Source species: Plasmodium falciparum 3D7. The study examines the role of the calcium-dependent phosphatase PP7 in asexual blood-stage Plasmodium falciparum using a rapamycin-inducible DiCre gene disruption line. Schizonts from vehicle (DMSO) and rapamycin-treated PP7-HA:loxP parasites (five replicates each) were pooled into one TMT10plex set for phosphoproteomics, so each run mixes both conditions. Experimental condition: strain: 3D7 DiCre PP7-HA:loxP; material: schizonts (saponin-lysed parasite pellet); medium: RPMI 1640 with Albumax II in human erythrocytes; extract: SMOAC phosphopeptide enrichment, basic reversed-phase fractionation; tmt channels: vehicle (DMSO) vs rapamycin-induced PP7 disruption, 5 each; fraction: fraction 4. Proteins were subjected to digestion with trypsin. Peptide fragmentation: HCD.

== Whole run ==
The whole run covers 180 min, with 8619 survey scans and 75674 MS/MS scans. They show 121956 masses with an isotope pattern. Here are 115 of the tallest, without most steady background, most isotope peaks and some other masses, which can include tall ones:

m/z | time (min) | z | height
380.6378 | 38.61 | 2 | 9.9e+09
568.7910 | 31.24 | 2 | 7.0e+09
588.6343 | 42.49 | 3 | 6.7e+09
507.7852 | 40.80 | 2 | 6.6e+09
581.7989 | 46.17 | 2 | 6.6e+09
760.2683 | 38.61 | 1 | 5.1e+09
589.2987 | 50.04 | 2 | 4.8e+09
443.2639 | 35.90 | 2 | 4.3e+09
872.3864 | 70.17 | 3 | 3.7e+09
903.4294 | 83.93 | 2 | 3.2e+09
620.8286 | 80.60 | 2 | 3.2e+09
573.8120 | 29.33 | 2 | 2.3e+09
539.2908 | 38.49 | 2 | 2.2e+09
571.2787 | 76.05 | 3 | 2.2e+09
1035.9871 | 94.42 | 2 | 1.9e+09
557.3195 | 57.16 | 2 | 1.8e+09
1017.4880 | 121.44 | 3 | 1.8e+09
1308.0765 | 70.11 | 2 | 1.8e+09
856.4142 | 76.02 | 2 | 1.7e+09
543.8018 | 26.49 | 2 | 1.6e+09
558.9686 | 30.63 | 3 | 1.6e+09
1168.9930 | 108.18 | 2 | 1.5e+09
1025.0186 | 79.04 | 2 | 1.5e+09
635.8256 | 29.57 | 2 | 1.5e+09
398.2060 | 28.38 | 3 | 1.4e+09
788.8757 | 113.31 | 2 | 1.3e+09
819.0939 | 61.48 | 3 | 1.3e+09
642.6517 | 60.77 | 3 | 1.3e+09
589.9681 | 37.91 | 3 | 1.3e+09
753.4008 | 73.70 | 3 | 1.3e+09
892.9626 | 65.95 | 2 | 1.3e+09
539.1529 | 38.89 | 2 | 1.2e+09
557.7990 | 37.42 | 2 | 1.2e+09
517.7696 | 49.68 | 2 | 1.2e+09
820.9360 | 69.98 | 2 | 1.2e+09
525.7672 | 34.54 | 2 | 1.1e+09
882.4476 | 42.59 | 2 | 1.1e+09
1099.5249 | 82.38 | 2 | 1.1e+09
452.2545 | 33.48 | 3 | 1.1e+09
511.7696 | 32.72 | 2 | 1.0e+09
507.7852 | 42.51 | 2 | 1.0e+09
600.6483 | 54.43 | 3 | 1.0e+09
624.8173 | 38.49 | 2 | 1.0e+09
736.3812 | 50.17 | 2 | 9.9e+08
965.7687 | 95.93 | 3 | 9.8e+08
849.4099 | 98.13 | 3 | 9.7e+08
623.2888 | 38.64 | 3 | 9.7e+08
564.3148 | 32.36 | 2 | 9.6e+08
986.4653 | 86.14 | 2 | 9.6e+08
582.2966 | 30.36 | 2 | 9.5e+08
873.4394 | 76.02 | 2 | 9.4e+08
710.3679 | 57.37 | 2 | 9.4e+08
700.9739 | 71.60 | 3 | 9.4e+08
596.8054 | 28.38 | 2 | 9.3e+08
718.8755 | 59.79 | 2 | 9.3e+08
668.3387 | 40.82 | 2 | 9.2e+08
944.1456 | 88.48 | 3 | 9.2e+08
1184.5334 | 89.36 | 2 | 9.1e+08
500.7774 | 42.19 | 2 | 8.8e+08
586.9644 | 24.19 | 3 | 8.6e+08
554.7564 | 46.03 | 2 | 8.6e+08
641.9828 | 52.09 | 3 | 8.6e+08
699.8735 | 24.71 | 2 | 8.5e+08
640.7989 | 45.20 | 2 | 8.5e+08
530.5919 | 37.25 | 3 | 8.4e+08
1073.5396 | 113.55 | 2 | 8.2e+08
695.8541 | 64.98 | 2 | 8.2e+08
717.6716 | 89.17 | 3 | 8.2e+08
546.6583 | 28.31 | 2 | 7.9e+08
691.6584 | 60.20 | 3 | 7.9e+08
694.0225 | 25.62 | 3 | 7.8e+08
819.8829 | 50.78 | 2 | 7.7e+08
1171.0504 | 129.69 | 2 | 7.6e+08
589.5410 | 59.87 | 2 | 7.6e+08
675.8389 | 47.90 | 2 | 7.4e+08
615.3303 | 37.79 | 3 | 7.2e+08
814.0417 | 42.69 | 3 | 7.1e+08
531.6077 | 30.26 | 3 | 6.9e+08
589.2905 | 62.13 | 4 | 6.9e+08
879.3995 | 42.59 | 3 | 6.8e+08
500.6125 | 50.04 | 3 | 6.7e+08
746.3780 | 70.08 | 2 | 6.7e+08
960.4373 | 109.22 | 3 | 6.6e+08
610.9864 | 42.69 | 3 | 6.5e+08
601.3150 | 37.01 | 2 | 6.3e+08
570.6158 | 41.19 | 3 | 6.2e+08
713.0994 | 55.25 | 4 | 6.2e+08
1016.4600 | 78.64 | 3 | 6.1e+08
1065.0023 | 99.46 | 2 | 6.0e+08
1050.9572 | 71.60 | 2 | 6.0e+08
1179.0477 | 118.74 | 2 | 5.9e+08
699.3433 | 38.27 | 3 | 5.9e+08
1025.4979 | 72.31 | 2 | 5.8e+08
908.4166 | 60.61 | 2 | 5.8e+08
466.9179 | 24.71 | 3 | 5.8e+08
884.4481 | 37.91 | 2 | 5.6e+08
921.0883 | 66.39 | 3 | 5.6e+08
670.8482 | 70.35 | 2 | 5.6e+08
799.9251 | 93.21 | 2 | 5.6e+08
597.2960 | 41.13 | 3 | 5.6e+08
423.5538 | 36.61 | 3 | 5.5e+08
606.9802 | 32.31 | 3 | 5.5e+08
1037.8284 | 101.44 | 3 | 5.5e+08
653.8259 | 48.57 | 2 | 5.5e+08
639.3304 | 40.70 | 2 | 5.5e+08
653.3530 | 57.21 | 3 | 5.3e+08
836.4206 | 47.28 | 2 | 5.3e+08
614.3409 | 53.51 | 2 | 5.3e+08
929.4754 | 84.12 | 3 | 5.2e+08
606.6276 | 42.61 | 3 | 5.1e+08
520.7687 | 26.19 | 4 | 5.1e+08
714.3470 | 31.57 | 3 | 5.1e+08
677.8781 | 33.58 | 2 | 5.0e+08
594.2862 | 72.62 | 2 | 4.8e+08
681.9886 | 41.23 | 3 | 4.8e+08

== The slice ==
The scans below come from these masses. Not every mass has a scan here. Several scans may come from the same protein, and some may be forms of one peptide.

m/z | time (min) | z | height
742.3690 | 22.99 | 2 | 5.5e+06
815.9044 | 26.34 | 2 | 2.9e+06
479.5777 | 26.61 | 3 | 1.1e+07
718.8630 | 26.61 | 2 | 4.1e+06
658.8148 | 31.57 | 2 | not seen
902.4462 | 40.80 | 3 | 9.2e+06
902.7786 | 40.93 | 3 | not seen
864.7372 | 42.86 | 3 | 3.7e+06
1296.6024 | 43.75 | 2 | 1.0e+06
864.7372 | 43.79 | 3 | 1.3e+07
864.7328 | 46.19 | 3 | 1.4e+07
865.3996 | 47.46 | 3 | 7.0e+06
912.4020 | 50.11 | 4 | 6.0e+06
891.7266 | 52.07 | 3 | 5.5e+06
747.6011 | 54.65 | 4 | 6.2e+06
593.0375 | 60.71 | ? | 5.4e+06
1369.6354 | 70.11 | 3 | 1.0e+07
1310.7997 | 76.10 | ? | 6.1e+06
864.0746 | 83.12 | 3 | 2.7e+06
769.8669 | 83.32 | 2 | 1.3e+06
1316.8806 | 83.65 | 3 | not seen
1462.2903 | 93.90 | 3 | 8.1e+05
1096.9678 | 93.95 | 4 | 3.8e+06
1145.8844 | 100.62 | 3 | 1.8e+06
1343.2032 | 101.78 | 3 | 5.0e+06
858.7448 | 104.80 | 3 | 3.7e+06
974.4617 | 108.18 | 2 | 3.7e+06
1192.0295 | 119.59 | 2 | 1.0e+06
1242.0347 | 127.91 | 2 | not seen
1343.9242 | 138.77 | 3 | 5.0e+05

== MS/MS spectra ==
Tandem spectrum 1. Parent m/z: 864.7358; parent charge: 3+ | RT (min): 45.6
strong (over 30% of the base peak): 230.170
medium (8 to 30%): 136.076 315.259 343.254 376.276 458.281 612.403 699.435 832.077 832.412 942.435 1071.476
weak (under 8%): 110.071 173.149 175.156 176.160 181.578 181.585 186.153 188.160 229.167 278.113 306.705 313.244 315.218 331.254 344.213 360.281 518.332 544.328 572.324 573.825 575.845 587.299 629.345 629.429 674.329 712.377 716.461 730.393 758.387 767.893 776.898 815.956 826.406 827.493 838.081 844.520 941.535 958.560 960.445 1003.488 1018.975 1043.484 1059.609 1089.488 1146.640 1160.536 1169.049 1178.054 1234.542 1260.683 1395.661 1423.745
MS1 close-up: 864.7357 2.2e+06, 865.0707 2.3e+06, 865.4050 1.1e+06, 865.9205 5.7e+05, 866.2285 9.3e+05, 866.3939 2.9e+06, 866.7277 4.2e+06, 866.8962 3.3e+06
Leading candidate: [+229.1629]-IDNGES[+79.9663]DEYNSTNQSPRK[+229.1629] (prob. 0.99)
Source protein: YrhK domain-containing protein (PF3D7_1437500, Q8IL91)
Peaks accounted for: y1 at 376.28, y3 at 629.43, y3²⁺ at 315.22, y4 at 716.46, y5 at 844.52, y6 at 958.56, y7 at 1059.61, y8 at 1146.64, y8²⁺ at 573.83, y9 at 1260.68, y10 at 1423.75, y10²⁺ at 712.38, y11²⁺ at 776.90, b1 at 343.25, b2 at 458.28, b3 at 572.32, b4 at 629.35, b5 at 758.39, y3-NH3 at 612.40, y3-NH3²⁺ at 306.71, y4-NH3 at 699.44, y5-NH3 at 827.49, y6-NH3 at 941.54, y11-H2O²⁺ at 767.89, y16-H3PO4²⁺ at 1018.98, b7-H3PO4 at 942.44, b8-H3PO4 at 1071.48, b9-H3PO4 at 1234.54, a1 at 315.26, a3 at 544.33, a5 at 730.39, parent-H3PO4³⁺ at 832.08, int. YN at 278.11, imm(Y) at 136.08, tag ion at 230.17, parent-H3PO4³⁺ M+1 at 832.41

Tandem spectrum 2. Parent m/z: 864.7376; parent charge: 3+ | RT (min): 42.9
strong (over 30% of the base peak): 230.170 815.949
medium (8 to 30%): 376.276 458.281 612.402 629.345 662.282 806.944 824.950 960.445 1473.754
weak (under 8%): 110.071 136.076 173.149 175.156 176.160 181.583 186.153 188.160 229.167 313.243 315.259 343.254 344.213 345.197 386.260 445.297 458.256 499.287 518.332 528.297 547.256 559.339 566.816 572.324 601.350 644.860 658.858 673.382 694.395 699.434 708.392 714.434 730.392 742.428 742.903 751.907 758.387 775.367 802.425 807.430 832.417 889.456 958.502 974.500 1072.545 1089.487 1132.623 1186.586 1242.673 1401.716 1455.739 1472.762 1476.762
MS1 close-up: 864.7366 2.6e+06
Leading candidate: [+229.1629]-IDNGESDEYNSTNQS[+79.9663]PRK[+229.1629] (prob. 0.40); or [+229.1629]-IDNGESDEYNST[+79.9663]NQSPRK[+229.1629] (prob. 0.30); or [+229.1629]-IDNGESDEYNS[+79.9663]TNQSPRK[+229.1629] (prob. 0.25)
Source protein: YrhK domain-containing protein (PF3D7_1437500, Q8IL91)
Peaks accounted for (top candidate): y1 at 376.28, b1 at 343.25, b2 at 458.28, b3 at 572.32, b4 at 629.35, b5 at 758.39, b7 at 960.45, b8 at 1089.49, y3-NH3 at 612.40, y9-H3PO4 at 1242.67, a1 at 315.26, a4 at 601.35, a5 at 730.39, imm(Y) at 136.08, tag ion at 230.17

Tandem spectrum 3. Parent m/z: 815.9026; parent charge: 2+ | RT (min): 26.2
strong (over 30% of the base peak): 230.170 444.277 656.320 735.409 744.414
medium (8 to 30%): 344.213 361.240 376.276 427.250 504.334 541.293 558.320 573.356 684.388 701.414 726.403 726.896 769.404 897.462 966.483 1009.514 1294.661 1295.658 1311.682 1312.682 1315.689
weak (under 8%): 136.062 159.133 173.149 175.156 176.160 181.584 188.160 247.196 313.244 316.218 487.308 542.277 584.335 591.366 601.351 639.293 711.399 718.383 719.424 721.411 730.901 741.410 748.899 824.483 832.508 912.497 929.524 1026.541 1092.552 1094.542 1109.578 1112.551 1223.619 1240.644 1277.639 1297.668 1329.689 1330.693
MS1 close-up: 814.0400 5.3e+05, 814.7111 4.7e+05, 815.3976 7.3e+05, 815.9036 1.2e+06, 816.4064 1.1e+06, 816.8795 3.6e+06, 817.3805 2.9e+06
Leading candidate: not identified

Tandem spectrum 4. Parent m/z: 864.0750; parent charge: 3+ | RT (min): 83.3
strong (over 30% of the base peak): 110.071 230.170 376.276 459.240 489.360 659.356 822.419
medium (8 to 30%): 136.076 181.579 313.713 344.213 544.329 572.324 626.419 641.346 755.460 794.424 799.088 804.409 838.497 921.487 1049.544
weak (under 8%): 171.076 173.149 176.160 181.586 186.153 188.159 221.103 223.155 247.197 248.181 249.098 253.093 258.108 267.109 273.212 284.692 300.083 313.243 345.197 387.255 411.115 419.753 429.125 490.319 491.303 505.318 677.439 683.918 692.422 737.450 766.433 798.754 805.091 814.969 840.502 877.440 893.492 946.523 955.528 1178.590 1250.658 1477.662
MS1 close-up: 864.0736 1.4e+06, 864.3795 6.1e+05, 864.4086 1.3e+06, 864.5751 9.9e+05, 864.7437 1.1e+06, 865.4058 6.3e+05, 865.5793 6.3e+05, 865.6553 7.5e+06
Leading candidate: [+229.1629]-NDISYVQEDS[+79.9663]DIM[+15.9949]EHIK[+229.1629] (prob. 0.99)
Source protein: AP2 domain transcription factor, putative (PF3D7_1456000, Q8IKR9)
Peaks accounted for: y1 at 376.28, y2 at 489.36, y3 at 626.42, y3²⁺ at 313.71, y4 at 755.46, b1 at 344.21, b2 at 459.24, b3 at 572.32, b4 at 659.36, b5 at 822.42, b6 at 921.49, b7 at 1049.54, b8 at 1178.59, y4-H2O at 737.45, y5-CH4SO at 838.50, b4-H2O at 641.35, b5-H2O at 804.41, b11-H3PO4 at 1477.66, a3 at 544.33, a5 at 794.42, a6 at 893.49, int. EH-H2O at 249.10, int. QE at 258.11, int. EH at 267.11, imm(H) at 110.07, imm(Y) at 136.08, tag ion at 230.17

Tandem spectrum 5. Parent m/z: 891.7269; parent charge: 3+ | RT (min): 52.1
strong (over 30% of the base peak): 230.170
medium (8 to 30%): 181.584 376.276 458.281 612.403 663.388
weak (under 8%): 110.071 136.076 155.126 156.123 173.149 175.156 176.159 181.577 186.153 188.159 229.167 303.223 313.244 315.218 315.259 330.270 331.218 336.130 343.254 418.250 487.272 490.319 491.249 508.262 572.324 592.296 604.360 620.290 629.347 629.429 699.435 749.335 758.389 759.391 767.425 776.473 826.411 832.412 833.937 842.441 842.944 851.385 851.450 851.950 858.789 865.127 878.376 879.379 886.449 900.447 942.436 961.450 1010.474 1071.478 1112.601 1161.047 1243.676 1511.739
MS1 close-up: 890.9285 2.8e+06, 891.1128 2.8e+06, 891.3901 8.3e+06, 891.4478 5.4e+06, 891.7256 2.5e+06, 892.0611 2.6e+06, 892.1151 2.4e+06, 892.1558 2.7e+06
Leading candidate: [+229.1629]-IDNGES[+79.9663]DEY[+79.9663]NSTNQSPRK[+229.1629] isolated at M+1 (prob. 0.25); or [+229.1629]-IDNGES[+79.9663]DEYNS[+79.9663]TNQSPRK[+229.1629] isolated at M+1 (prob. 0.20); or [+229.1629]-IDNGES[+79.9663]DEYNST[+79.9663]NQSPRK[+229.1629] isolated at M+1 (prob. 0.15); or [+229.1629]-IDNGES[+79.9663]DEYNSTNQS[+79.9663]PRK[+229.1629] isolated at M+1 (prob. 0.15)
Source protein: YrhK domain-containing protein (PF3D7_1437500, Q8IL91), if the peptide is right
Peaks accounted for (top candidate): y1 at 376.28, y3 at 629.43, y3²⁺ at 315.22, b1 at 343.25, b2 at 458.28, b3 at 572.32, b4 at 629.35, b5 at 758.39, y3-NH3 at 612.40, y4-NH3 at 699.44, b7-H3PO4 at 942.44, b8-H3PO4 at 1071.48, a1 at 315.26, imm(Y) at 136.08, tag ion at 230.17, b5 M+1 at 759.39

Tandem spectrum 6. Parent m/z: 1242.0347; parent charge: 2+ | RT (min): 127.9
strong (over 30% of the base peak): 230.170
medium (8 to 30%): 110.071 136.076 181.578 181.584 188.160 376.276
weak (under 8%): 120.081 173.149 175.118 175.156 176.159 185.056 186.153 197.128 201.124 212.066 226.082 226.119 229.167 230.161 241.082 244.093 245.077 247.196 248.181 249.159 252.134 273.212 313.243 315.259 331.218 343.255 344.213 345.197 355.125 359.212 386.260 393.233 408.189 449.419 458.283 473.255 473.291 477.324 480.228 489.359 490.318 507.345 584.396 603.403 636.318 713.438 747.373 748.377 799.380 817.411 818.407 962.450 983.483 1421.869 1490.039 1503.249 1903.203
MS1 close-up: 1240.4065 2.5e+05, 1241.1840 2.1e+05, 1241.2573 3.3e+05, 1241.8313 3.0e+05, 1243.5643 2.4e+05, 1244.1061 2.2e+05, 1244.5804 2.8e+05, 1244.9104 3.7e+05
Leading candidate: no peptide assigned

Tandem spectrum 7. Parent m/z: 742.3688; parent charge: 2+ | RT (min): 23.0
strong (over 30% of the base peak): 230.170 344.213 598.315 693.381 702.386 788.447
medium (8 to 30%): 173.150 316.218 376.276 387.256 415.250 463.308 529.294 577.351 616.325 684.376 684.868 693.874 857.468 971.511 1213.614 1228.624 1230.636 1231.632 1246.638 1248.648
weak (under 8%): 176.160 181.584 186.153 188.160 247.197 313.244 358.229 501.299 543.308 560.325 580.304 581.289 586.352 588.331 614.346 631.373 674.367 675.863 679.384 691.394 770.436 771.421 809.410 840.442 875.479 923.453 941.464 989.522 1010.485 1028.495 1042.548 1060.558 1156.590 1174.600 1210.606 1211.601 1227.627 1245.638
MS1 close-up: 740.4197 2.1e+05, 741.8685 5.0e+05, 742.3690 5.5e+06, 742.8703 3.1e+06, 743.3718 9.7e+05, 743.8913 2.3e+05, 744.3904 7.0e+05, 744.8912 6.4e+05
Leading candidate: [+229.1629]-NANS[+79.9663]PNNSK[+229.1629] (prob. 0.99)
Source protein: AP2 domain transcription factor, putative (PF3D7_1456000, Q8IKR9)
Peaks accounted for: y1 at 376.28, y2 at 463.31, y3 at 577.35, y4 at 691.39, y5 at 788.45, b1 at 344.21, b2 at 415.25, b3 at 529.29, y3-NH3 at 560.33, y4-NH3 at 674.37, y5-H2O at 770.44, y5-NH3 at 771.42, y6-H3PO4 at 857.47, y7-H3PO4 at 971.51, y8-H3PO4 at 1042.55, b4-H3PO4 at 598.32, b6-H3PO4 at 809.41, b7-H3PO4 at 923.45, b8-H3PO4 at 1010.49, a1 at 316.22, a2 at 387.26, a3 at 501.30, parent-H3PO4²⁺ at 693.38, tag ion at 230.17

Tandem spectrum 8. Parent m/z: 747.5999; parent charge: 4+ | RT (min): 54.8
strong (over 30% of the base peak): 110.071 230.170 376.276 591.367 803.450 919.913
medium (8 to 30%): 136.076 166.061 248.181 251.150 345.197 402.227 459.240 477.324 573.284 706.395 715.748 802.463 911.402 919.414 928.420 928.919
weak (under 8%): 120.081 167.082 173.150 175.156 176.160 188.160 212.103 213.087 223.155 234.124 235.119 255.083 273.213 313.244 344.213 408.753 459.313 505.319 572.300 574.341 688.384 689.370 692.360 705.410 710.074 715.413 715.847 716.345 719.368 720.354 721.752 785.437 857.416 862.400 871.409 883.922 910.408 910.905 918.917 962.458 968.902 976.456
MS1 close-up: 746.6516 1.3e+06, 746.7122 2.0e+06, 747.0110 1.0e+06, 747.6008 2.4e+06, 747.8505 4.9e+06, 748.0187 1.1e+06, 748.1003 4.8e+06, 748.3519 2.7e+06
Leading candidate: [+229.1629]-N[+0.9840]NNFHYARNS[+79.9663]YEDIHPNNTK[+229.1629] (prob. 0.75); or [+229.1629]-NN[+0.9840]NFHYARNS[+79.9663]YEDIHPNNTK[+229.1629] (prob. 0.15)
Source protein: RNA helicase (PF3D7_0518500, A0A5K1K868)
Peaks accounted for (top candidate): y1 at 376.28, y2 at 477.32, y3 at 591.37, y4 at 705.41, y5 at 802.46, b1 at 345.20, b2 at 459.24, b3 at 573.28, b4 at 720.35, b5 at 857.42, y2-H2O at 459.31, y3-NH3 at 574.34, y4-NH3 at 688.38, y5-NH3 at 785.44, b10-H3PO4²⁺ at 715.85, b13-H3PO4²⁺ at 919.41, a4 at 692.36, int. PN at 212.10, int. IH-CO at 223.16, int. HP at 235.12, int. IH at 251.15, imm(H) at 110.07, imm(F) at 120.08, imm(Y) at 136.08, tag ion at 230.17, b10-H3PO4²⁺ M+1 at 716.35, b13-H3PO4²⁺ M+1 at 919.91

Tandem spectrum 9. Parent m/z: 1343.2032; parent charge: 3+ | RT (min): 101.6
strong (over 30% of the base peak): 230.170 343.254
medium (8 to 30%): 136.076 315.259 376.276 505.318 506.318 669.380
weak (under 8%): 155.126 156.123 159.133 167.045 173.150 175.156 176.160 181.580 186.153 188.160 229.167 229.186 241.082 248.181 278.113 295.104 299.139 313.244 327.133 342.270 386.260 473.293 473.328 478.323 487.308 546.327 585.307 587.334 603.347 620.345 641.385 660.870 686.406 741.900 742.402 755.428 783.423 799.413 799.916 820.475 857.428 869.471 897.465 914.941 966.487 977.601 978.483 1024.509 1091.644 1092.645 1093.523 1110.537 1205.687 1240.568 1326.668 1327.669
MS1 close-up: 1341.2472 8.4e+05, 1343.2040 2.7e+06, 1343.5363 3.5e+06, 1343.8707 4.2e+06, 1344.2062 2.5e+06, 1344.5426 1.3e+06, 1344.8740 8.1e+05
Leading candidate: [+229.1629]-LYYNNS[+79.9663]GS[+79.9663]EEEES[+79.9663]NDDDDYNNNK[+229.1629]DEK[+229.1629] (prob. 0.50); or [+229.1629]-LYYNNS[+79.9663]GSEEEES[+79.9663]NDDDDY[+79.9663]NNNK[+229.1629]DEK[+229.1629] (prob. 0.10); or [+229.1629]-LYYNNSGS[+79.9663]EEEES[+79.9663]NDDDDY[+79.9663]NNNK[+229.1629]DEK[+229.1629] (prob. 0.05)
Source protein: RNA helicase (PF3D7_0518500, A0A5K1K868), if the peptide is right
Peaks accounted for (top candidate): y1 at 376.28, y2 at 505.32, y3 at 620.35, y4 at 977.60, y5 at 1091.64, y5²⁺ at 546.33, y6 at 1205.69, y6²⁺ at 603.35, y8²⁺ at 741.90, y9²⁺ at 799.41, b1 at 343.25, b2 at 506.32, b3 at 669.38, b4 at 783.42, b5 at 897.47, y2-H2O at 487.31, b6-H3PO4 at 966.49, a1 at 315.26, a2 at 478.32, a3 at 641.39, a4 at 755.43, a5 at 869.47, int. YN at 278.11, int. YY-CO at 299.14, int. YY at 327.13, int. K[+229.1629]D at 473.29, int. NK[+229.1629]D at 587.33, imm(Y) at 136.08, tag ion at 230.17, y8²⁺ M+1 at 742.40, y9²⁺ M+1 at 799.92, y5 M+1 at 1092.65

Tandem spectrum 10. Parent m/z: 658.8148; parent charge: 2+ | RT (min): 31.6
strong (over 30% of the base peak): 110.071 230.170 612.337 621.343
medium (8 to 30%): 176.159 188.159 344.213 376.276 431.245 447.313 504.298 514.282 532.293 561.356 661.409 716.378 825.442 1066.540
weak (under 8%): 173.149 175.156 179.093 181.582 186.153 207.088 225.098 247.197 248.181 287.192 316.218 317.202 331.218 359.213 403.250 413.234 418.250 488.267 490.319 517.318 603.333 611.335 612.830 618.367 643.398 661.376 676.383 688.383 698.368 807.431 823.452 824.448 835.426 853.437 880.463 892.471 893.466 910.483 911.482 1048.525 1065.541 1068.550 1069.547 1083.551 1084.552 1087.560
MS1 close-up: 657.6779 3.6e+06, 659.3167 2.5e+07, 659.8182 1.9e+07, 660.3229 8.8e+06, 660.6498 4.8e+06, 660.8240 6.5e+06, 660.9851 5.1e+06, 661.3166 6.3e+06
Leading candidate: no peptide assigned

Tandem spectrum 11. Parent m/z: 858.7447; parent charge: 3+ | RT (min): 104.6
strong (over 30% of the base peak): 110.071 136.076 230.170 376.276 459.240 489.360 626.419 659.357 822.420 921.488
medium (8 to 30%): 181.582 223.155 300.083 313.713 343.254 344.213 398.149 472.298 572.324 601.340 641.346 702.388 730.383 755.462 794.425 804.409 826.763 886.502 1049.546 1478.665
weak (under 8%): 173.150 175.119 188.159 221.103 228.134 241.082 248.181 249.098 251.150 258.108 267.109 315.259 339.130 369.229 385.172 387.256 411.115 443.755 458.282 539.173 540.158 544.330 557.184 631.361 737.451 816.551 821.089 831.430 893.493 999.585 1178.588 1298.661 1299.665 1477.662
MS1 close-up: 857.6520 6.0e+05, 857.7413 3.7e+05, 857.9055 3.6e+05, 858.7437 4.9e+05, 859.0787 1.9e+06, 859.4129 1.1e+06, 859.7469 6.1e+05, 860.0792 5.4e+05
Against scan 4, the neutral mass is about 15.99 Da lighter. Recurring here: that scan's b6, b7, b8, y1, y2, y3, y3²⁺ and y4.
Leading candidate: [+229.1629]-NDISYVQEDS[+79.9663]DIMEHIK[+229.1629] (prob. 0.99)
Source protein: AP2 domain transcription factor, putative (PF3D7_1456000, Q8IKR9)
Peaks accounted for: y1 at 376.28, y2 at 489.36, y3 at 626.42, y3²⁺ at 313.71, y4 at 755.46, y5 at 886.50, y5²⁺ at 443.76, y6 at 999.59, b1 at 344.21, b2 at 459.24, b3 at 572.32, b4 at 659.36, b5 at 822.42, b6 at 921.49, b7 at 1049.55, b8 at 1178.59, y4-H2O at 737.45, y4-H2O²⁺ at 369.23, y9-H3PO4 at 1298.66, b4-H2O at 641.35, b5-H2O at 804.41, b11-H3PO4 at 1477.66, a3 at 544.33, a4 at 631.36, a5 at 794.43, a6 at 893.49, int. HI-CO at 223.16, int. VQ at 228.13, int. EH-H2O at 249.10, int. HI at 251.15, int. QE at 258.11, int. EH at 267.11, int. MEH at 398.15, imm(H) at 110.07, imm(Y) at 136.08, tag ion at 230.17, y9-H3PO4 M+1 at 1299.67, b11-H3PO4 M+1 at 1478.67

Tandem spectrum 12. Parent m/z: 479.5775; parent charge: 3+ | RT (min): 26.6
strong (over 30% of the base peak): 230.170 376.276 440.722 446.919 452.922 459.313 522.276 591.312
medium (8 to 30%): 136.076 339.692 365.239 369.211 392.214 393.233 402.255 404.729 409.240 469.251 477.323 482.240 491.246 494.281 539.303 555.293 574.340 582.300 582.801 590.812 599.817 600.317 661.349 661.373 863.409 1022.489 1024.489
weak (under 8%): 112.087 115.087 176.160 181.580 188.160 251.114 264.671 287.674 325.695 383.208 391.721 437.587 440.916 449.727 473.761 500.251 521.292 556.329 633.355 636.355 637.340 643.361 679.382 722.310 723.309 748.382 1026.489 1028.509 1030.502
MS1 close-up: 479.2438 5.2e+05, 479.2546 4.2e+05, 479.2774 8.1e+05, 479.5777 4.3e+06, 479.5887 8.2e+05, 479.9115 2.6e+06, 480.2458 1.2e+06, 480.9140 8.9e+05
Leading candidate: [+229.1629]-YERSDT[+79.9663]K[+229.1629] (prob. 0.99)
Source protein: RNA helicase (PF3D7_0518500, A0A5K1K868)
Peaks accounted for: y1 at 376.28, b1 at 393.23, b2 at 522.28, b3²⁺ at 339.69, b4²⁺ at 383.21, b5²⁺ at 440.72, y2-H3PO4 at 459.31, y3-H3PO4 at 574.34, y3-H3PO4²⁺ at 287.67, y4-H3PO4 at 661.37, y5-H3PO4²⁺ at 409.24, y6-H2O at 1026.49, y6-H3PO4²⁺ at 473.76, b3-NH3 at 661.35, b4-NH3 at 748.38, b5-NH3 at 863.41, b6-H3PO4²⁺ at 482.24, a1 at 365.24, a2 at 494.28, parent-H3PO4³⁺ at 446.92, imm(R-NH3) at 112.09, imm(Y) at 136.08, tag ion at 230.17

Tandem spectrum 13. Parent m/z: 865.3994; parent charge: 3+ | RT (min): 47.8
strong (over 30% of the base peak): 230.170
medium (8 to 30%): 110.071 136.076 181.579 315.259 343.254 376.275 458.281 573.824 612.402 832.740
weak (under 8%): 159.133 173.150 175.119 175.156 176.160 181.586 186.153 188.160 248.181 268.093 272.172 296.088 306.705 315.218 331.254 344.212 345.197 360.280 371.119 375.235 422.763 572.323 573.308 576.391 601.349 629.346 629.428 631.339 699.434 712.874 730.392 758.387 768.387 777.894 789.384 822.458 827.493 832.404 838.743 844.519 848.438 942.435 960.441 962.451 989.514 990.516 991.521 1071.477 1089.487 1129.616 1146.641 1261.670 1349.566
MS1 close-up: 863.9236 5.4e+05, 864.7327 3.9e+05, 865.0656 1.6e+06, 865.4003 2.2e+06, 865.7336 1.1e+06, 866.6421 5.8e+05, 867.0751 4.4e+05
Leading candidate: [+229.1629]-IDNGESDEY[+79.9663]N[+0.9840]STNQSPRK[+229.1629] isolated at M+1 (prob. 0.85)
Source protein: YrhK domain-containing protein (PF3D7_1437500, Q8IL91)
Peaks accounted for: y1 at 376.28, y3 at 629.43, y3²⁺ at 315.22, y5 at 844.52, y5²⁺ at 422.76, y8 at 1146.64, y8²⁺ at 573.82, y9 at 1261.67, y9²⁺ at 631.34, b1 at 343.25, b2 at 458.28, b3 at 572.32, b4 at 629.35, b5 at 758.39, b7 at 960.44, b8 at 1089.49, y3-NH3 at 612.40, y3-NH3²⁺ at 306.71, y4-NH3 at 699.43, y5-NH3 at 827.49, y8-NH3 at 1129.62, b7-H2O at 942.44, b8-H2O at 1071.48, a1 at 315.26, a4 at 601.35, a5 at 730.39, parent-H3PO4³⁺ at 832.40, imm(Y) at 136.08, tag ion at 230.17, parent-H3PO4³⁺ M+1 at 832.74

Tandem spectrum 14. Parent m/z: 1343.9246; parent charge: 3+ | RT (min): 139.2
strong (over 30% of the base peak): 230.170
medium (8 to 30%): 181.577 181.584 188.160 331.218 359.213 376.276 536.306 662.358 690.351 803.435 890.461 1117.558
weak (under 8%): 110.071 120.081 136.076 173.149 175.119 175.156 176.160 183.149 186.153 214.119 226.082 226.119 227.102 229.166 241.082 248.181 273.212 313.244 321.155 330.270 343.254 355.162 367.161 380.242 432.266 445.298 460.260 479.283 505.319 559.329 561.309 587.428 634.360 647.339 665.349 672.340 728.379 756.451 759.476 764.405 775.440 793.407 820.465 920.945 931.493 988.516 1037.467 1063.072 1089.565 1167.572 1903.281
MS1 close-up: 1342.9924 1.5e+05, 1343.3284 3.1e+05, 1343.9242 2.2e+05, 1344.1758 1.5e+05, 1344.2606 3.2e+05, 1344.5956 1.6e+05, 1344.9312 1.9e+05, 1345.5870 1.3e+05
Leading candidate: not identified

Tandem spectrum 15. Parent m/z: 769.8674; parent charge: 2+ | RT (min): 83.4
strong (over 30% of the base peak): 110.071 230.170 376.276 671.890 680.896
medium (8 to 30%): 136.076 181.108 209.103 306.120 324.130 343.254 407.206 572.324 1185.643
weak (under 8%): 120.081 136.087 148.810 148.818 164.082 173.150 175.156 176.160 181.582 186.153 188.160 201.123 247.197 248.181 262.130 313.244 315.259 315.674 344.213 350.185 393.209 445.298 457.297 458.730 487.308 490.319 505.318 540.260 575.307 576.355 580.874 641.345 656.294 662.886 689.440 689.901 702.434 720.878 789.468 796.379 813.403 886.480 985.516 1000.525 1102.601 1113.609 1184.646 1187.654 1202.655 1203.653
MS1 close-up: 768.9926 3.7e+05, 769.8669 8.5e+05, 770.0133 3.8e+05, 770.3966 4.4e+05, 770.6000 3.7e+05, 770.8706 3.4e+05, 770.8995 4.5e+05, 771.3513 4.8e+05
Leading candidate: [+229.1629]-LNDS[+79.9663]SGLS[+79.9663]K[+229.1629] (prob. 0.85); or [+229.1629]-LNDS[+79.9663]S[+79.9663]GLSK[+229.1629] (prob. 0.10)
Source protein: YrhK domain-containing protein (PF3D7_1437500, Q8IL91)
Peaks accounted for (top candidate): y1 at 376.28, b1 at 343.25, b2 at 457.30, b3 at 572.32, y2-H3PO4 at 445.30, y5-H3PO4 at 702.43, b4-H3PO4 at 641.35, a1 at 315.26, parent-H3PO4²⁺ at 720.88, tag ion at 230.17

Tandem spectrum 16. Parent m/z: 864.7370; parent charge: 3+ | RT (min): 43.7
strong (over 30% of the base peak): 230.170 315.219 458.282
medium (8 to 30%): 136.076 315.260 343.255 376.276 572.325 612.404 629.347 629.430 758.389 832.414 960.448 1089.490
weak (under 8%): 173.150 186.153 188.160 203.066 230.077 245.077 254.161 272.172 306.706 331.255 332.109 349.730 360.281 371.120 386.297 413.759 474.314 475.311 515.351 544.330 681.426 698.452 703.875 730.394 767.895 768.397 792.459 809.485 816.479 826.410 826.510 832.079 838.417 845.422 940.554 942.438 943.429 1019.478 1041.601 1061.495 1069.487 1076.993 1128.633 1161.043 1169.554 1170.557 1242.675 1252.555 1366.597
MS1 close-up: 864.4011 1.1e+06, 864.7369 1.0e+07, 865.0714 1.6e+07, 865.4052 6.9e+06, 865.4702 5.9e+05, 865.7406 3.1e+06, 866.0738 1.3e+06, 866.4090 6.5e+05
The same precursor as scan 1, but 2 min earlier. A modification may sit on another residue here, which would move the fragments between the two sites. The peaks in common include that scan's b1, b2, b3, b4, b5, y1, y3 and y3²⁺.
Leading candidate: [+229.1629]-IDNGESDEYNSTNQS[+79.9663]PRK[+229.1629] (prob. 0.99)
Source protein: YrhK domain-containing protein (PF3D7_1437500, Q8IL91)
Peaks accounted for: y1 at 376.28, y3 at 629.43, y3²⁺ at 315.22, b1 at 343.26, b2 at 458.28, b3 at 572.33, b4 at 629.35, b5 at 758.39, b6 at 845.42, b7 at 960.45, b8 at 1089.49, b9 at 1252.56, b10 at 1366.60, y2-NH3 at 515.35, y3-NH3 at 612.40, y3-NH3²⁺ at 306.71, y4-H3PO4 at 698.45, y4-H3PO4²⁺ at 349.73, y5-H3PO4 at 826.51, y5-H3PO4²⁺ at 413.76, y6-H3PO4 at 940.55, y7-H3PO4 at 1041.60, y8-H3PO4 at 1128.63, y9-H3PO4 at 1242.68, y11-H3PO4²⁺ at 767.90, b7-H2O at 942.44, b7-NH3 at 943.43, a1 at 315.26, a3 at 544.33, a5 at 730.39, a8 at 1061.50, parent-H3PO4³⁺ at 832.08, int. SD at 203.07, int. DN at 230.08, int. DE at 245.08, int. PR at 254.16, int. ESD at 332.11, imm(Y) at 136.08, tag ion at 230.17, y11-H3PO4²⁺ M+1 at 768.40

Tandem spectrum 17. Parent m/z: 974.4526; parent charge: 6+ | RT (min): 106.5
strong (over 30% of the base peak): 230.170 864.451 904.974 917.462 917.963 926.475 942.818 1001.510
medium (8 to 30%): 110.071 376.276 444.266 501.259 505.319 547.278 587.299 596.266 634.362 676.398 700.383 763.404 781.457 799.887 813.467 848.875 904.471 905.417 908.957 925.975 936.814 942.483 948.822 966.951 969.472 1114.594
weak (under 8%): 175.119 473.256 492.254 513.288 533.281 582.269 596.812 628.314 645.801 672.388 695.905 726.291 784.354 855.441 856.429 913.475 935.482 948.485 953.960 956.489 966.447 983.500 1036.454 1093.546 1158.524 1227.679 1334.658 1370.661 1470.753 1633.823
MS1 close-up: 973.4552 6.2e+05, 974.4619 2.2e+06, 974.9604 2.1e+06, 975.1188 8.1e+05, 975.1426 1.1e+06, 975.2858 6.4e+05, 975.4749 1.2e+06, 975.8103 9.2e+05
Leading candidate: none found

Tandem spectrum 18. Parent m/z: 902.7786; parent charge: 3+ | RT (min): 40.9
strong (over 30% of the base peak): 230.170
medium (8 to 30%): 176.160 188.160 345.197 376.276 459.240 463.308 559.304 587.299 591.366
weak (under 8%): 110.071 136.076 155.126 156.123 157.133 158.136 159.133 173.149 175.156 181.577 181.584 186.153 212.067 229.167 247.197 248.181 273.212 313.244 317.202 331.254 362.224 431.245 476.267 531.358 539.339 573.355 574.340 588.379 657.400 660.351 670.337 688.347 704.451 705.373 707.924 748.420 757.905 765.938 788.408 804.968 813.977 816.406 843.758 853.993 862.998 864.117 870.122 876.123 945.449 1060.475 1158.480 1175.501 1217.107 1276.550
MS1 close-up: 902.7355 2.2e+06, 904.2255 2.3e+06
Leading candidate: [+229.1629]-DNQTQEDDTSS[+79.9663]NK[+229.1629]IQSK[+229.1629] isolated at M+1 (prob. 0.55); or [+229.1629]-DNQTQEDDTS[+79.9663]SNK[+229.1629]IQSK[+229.1629] isolated at M+1 (prob. 0.40)
Source protein: RNA helicase (PF3D7_0518500, A0A5K1K868)
Peaks accounted for (top candidate): y1 at 376.28, y2 at 463.31, y3 at 591.37, y4 at 704.45, y5²⁺ at 531.36, y6²⁺ at 588.38, b1 at 345.20, b2 at 459.24, b3 at 587.30, b4 at 688.35, b5 at 816.41, b6 at 945.45, b7 at 1060.48, b8 at 1175.50, b9 at 1276.55, y3-H2O at 573.36, y3-NH3 at 574.34, b4-H2O at 670.34, b8-NH3 at 1158.48, a1 at 317.20, a2 at 431.25, a3 at 559.30, a4 at 660.35, a5 at 788.41, tag ion at 230.17

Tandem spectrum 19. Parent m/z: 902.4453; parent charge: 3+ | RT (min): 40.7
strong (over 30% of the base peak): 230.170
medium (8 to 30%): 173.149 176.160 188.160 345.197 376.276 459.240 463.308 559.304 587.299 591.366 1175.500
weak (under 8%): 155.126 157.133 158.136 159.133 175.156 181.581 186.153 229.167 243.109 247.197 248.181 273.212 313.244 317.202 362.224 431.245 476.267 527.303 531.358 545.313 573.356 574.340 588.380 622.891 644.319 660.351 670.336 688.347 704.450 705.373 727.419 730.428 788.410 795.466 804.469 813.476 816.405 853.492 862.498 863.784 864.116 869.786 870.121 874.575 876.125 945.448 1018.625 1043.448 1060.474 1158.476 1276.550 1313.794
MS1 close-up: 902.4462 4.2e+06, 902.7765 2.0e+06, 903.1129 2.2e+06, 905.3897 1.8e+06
Leading candidate: [+229.1629]-DNQTQEDDTSS[+79.9663]NK[+229.1629]IQSK[+229.1629] (prob. 0.85); or [+229.1629]-DNQTQEDDTS[+79.9663]SNK[+229.1629]IQSK[+229.1629] (prob. 0.10)
Source protein: RNA helicase (PF3D7_0518500, A0A5K1K868)
Peaks accounted for (top candidate): y1 at 376.28, y2 at 463.31, y3 at 591.37, y4 at 704.45, y5²⁺ at 531.36, y6²⁺ at 588.38, b1 at 345.20, b2 at 459.24, b3 at 587.30, b4 at 688.35, b5 at 816.41, b6 at 945.45, b7 at 1060.47, b8 at 1175.50, b9 at 1276.55, y3-H2O at 573.36, y3-NH3 at 574.34, y7-H3PO4²⁺ at 622.89, b4-H2O at 670.34, b7-NH3 at 1043.45, b8-NH3 at 1158.48, a1 at 317.20, a2 at 431.25, a3 at 559.30, a4 at 660.35, a5 at 788.41, parent-H3PO4³⁺ at 869.79, tag ion at 230.17, parent-H3PO4³⁺ M+1 at 870.12

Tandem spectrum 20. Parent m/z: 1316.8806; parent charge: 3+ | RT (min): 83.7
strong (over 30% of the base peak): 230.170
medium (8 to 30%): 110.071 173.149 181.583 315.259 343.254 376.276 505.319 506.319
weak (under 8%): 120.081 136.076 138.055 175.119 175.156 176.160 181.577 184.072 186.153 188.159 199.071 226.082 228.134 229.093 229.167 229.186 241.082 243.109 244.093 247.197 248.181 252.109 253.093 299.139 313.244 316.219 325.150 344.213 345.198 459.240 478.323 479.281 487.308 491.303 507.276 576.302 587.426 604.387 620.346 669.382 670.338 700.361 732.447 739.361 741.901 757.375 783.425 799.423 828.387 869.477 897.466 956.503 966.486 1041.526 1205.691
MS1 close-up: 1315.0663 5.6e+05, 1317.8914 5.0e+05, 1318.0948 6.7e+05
Leading candidate: [+229.1629]-LYYNNSGS[+79.9663]EEEES[+79.9663]NDDDDYNNNK[+229.1629]DEK[+229.1629] isolated at M+1 (prob. 0.50); or [+229.1629]-LYYNNS[+79.9663]GS[+79.9663]EEEESNDDDDYNNNK[+229.1629]DEK[+229.1629] isolated at M+1 (prob. 0.15); or [+229.1629]-LYYNNS[+79.9663]GSEEEES[+79.9663]NDDDDYNNNK[+229.1629]DEK[+229.1629] isolated at M+1 (prob. 0.15); or [+229.1629]-LYYNNSGS[+79.9663]EEEESNDDDDY[+79.9663]NNNK[+229.1629]DEK[+229.1629] isolated at M+1 (prob. 0.05)
Source protein: RNA helicase (PF3D7_0518500, A0A5K1K868), if the peptide is right
Peaks accounted for (top candidate): y1 at 376.28, y2 at 505.32, y3 at 620.35, y6 at 1205.69, y8²⁺ at 741.90, y9²⁺ at 799.42, b1 at 343.25, b2 at 506.32, b3 at 669.38, b4 at 783.43, b5 at 897.47, b7 at 1041.53, y2-H2O at 487.31, b6-H2O at 966.49, a1 at 315.26, a2 at 478.32, a5 at 869.48, imm(Y) at 136.08, tag ion at 230.17

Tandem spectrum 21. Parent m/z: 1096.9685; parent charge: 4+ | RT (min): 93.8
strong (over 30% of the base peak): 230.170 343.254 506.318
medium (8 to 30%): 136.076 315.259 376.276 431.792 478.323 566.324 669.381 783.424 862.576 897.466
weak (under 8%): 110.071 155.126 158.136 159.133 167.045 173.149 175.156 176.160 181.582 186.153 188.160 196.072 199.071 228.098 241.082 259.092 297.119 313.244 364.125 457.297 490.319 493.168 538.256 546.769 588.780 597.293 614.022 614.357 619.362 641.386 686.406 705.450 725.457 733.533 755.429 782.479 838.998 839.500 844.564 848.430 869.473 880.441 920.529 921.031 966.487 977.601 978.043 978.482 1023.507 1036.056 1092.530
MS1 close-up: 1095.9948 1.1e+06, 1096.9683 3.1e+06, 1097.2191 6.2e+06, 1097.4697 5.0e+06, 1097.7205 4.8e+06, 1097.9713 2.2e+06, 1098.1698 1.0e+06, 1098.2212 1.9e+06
Leading candidate: [+229.1629]-LYYNNS[+79.9663]GS[+79.9663]EEEES[+79.9663]NDDDDYNNNK[+229.1629]DEK[+229.1629]K[+229.1629] (prob. 0.90)
Source protein: RNA helicase (PF3D7_0518500, A0A5K1K868)
Peaks accounted for: y1 at 376.28, y2 at 733.53, y3 at 862.58, y3²⁺ at 431.79, y4 at 977.60, y8²⁺ at 839.00, y9²⁺ at 920.53, y9³⁺ at 614.02, y10²⁺ at 978.04, b1 at 343.25, b2 at 506.32, b3 at 669.38, b4 at 783.42, b5 at 897.47, y3-H2O at 844.56, b5-NH3 at 880.44, b6-H3PO4 at 966.49, b7-H3PO4 at 1023.51, a1 at 315.26, a2 at 478.32, a3 at 641.39, a4 at 755.43, a5 at 869.47, int. EE-H2O at 241.08, int. EE at 259.09, imm(Y) at 136.08, tag ion at 230.17, y9³⁺ M+1 at 614.36, y8²⁺ M+1 at 839.50, y9²⁺ M+1 at 921.03

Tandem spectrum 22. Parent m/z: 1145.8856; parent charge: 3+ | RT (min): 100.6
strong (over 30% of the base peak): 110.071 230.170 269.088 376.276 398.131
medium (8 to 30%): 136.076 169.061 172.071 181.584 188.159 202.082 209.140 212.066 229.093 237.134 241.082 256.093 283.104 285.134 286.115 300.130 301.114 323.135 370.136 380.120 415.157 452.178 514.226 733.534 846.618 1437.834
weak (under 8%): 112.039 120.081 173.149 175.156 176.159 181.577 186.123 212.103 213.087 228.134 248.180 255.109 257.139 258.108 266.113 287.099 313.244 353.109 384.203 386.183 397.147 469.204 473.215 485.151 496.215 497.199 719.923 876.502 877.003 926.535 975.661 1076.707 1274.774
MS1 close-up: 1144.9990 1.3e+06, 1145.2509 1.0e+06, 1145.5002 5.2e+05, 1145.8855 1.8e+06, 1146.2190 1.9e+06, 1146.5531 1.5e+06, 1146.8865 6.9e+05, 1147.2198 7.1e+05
Leading candidate: [+42.0106]-SGNNVQEEDSTFHVSNLYS[+79.9663]ETEIK[+229.1629]K[+229.1629] (prob. 0.80)
Source protein: Signal peptidase complex subunit 2 (SPC25, Q9NFA0), if the peptide is right
Peaks accounted for: y1 at 376.28, y2 at 733.53, y3 at 846.62, y4 at 975.66, y5 at 1076.71, b3 at 301.11, b4 at 415.16, b5 at 514.23, y7-H3PO4 at 1274.77, y8-H3PO4 at 1437.83, y11-H3PO4²⁺ at 876.50, b2-H2O at 169.06, b3-H2O at 283.10, b4-H2O at 397.15, b4-NH3 at 398.13, b5-H2O at 496.22, b5-NH3 at 497.20, int. GNN at 286.12, int. FHV at 384.20, int. TFH at 386.18, int. STFH at 473.22, imm(H) at 110.07, imm(F) at 120.08, imm(Y) at 136.08, tag ion at 230.17, y11-H3PO4²⁺ M+1 at 877.00

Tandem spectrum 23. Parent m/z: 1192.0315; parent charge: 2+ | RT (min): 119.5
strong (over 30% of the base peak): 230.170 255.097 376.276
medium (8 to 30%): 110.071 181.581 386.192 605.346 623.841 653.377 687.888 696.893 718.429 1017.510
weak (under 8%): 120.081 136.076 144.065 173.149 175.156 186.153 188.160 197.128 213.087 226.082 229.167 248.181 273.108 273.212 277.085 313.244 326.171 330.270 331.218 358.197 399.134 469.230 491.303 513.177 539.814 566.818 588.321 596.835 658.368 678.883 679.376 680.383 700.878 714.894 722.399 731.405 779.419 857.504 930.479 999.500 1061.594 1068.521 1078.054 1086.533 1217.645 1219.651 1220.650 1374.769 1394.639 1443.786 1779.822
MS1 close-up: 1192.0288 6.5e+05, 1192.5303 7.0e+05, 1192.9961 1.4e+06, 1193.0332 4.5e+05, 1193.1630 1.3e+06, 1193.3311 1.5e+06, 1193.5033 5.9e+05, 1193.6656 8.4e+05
Leading candidate: no confident match

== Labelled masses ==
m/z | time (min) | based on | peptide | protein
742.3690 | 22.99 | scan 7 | [+229.1629]-NANS[+79.9663]PNNSK[+229.1629] | AP2 domain transcription factor, putative (Q8IKR9)
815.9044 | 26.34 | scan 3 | no label | -
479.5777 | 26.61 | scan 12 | [+229.1629]-YERSDT[+79.9663]K[+229.1629] | RNA helicase (A0A5K1K868)
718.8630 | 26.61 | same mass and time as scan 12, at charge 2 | [+229.1629]-YERSDT[+79.9663]K[+229.1629] | RNA helicase (A0A5K1K868)
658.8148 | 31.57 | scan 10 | no label | -
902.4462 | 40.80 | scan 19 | [+229.1629]-DNQTQEDDTSS[+79.9663]NK[+229.1629]IQSK[+229.1629] (site uncertain) | RNA helicase (A0A5K1K868)
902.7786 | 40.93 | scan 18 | [+229.1629]-DNQTQEDDTSS[+79.9663]NK[+229.1629]IQSK[+229.1629] isolated at M+1 (site uncertain) | RNA helicase (A0A5K1K868)
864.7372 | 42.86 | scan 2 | [+229.1629]-IDNGESDEYNSTNQS[+79.9663]PRK[+229.1629] (site uncertain) | YrhK domain-containing protein (Q8IL91)
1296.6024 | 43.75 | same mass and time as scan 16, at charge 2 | [+229.1629]-IDNGESDEYNSTNQS[+79.9663]PRK[+229.1629] | YrhK domain-containing protein (Q8IL91)
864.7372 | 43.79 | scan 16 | [+229.1629]-IDNGESDEYNSTNQS[+79.9663]PRK[+229.1629] | YrhK domain-containing protein (Q8IL91)
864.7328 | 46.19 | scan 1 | [+229.1629]-IDNGES[+79.9663]DEYNSTNQSPRK[+229.1629] | YrhK domain-containing protein (Q8IL91)
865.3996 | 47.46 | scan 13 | [+229.1629]-IDNGESDEY[+79.9663]N[+0.9840]STNQSPRK[+229.1629] isolated at M+1 | YrhK domain-containing protein (Q8IL91)
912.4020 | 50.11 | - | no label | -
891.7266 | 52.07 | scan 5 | [+229.1629]-IDNGES[+79.9663]DEY[+79.9663]NSTNQSPRK[+229.1629] isolated at M+1 (only a guess) | YrhK domain-containing protein (Q8IL91), if the peptide is right
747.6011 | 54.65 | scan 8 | [+229.1629]-N[+0.9840]NNFHYARNS[+79.9663]YEDIHPNNTK[+229.1629] (uncertain) | RNA helicase (A0A5K1K868)
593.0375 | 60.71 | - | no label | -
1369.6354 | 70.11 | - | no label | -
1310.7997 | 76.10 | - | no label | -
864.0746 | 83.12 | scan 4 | [+229.1629]-NDISYVQEDS[+79.9663]DIM[+15.9949]EHIK[+229.1629] | AP2 domain transcription factor, putative (Q8IKR9)
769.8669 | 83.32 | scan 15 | [+229.1629]-LNDS[+79.9663]SGLS[+79.9663]K[+229.1629] (site uncertain) | YrhK domain-containing protein (Q8IL91)
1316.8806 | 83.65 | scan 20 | [+229.1629]-LYYNNSGS[+79.9663]EEEES[+79.9663]NDDDDYNNNK[+229.1629]DEK[+229.1629] isolated at M+1 (only a guess) | RNA helicase (A0A5K1K868), if the peptide is right
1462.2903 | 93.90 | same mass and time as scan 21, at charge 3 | [+229.1629]-LYYNNS[+79.9663]GS[+79.9663]EEEES[+79.9663]NDDDDYNNNK[+229.1629]DEK[+229.1629]K[+229.1629] | RNA helicase (A0A5K1K868)
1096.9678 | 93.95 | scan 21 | [+229.1629]-LYYNNS[+79.9663]GS[+79.9663]EEEES[+79.9663]NDDDDYNNNK[+229.1629]DEK[+229.1629]K[+229.1629] | RNA helicase (A0A5K1K868)
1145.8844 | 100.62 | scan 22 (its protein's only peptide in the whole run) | [+42.0106]-SGNNVQEEDSTFHVSNLYS[+79.9663]ETEIK[+229.1629]K[+229.1629] (uncertain) | SPC25, if the peptide is right (rests on one peptide)
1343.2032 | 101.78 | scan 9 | [+229.1629]-LYYNNS[+79.9663]GS[+79.9663]EEEES[+79.9663]NDDDDYNNNK[+229.1629]DEK[+229.1629] (only a guess) | RNA helicase (A0A5K1K868), if the peptide is right
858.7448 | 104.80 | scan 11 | [+229.1629]-NDISYVQEDS[+79.9663]DIMEHIK[+229.1629] | AP2 domain transcription factor, putative (Q8IKR9)
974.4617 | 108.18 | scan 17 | no label | -
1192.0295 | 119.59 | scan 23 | no label | -
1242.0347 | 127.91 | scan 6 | no label | -
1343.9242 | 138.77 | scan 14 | no label | -

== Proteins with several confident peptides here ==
- Scans 1, 2, 13, 15 and 16: 2 peptides of YrhK domain-containing protein (PF3D7_1437500, Q8IL91). These scans cover residues 9-35 of its 271 residues. Scan 5 may belong here too.
- Scans 4, 7 and 11: 2 peptides of AP2 domain transcription factor, putative (PF3D7_1456000, Q8IKR9). These scans cover residues 97-113 and 1289-1297 of its 1374 residues.
- Scans 8, 12, 18, 19 and 21: 4 peptides of RNA helicase (PF3D7_0518500, A0A5K1K868). These scans cover residues 137-153, 170-196, 221-227 and 242-261 of its 1123 residues. Scans 9 and 20 may belong here too.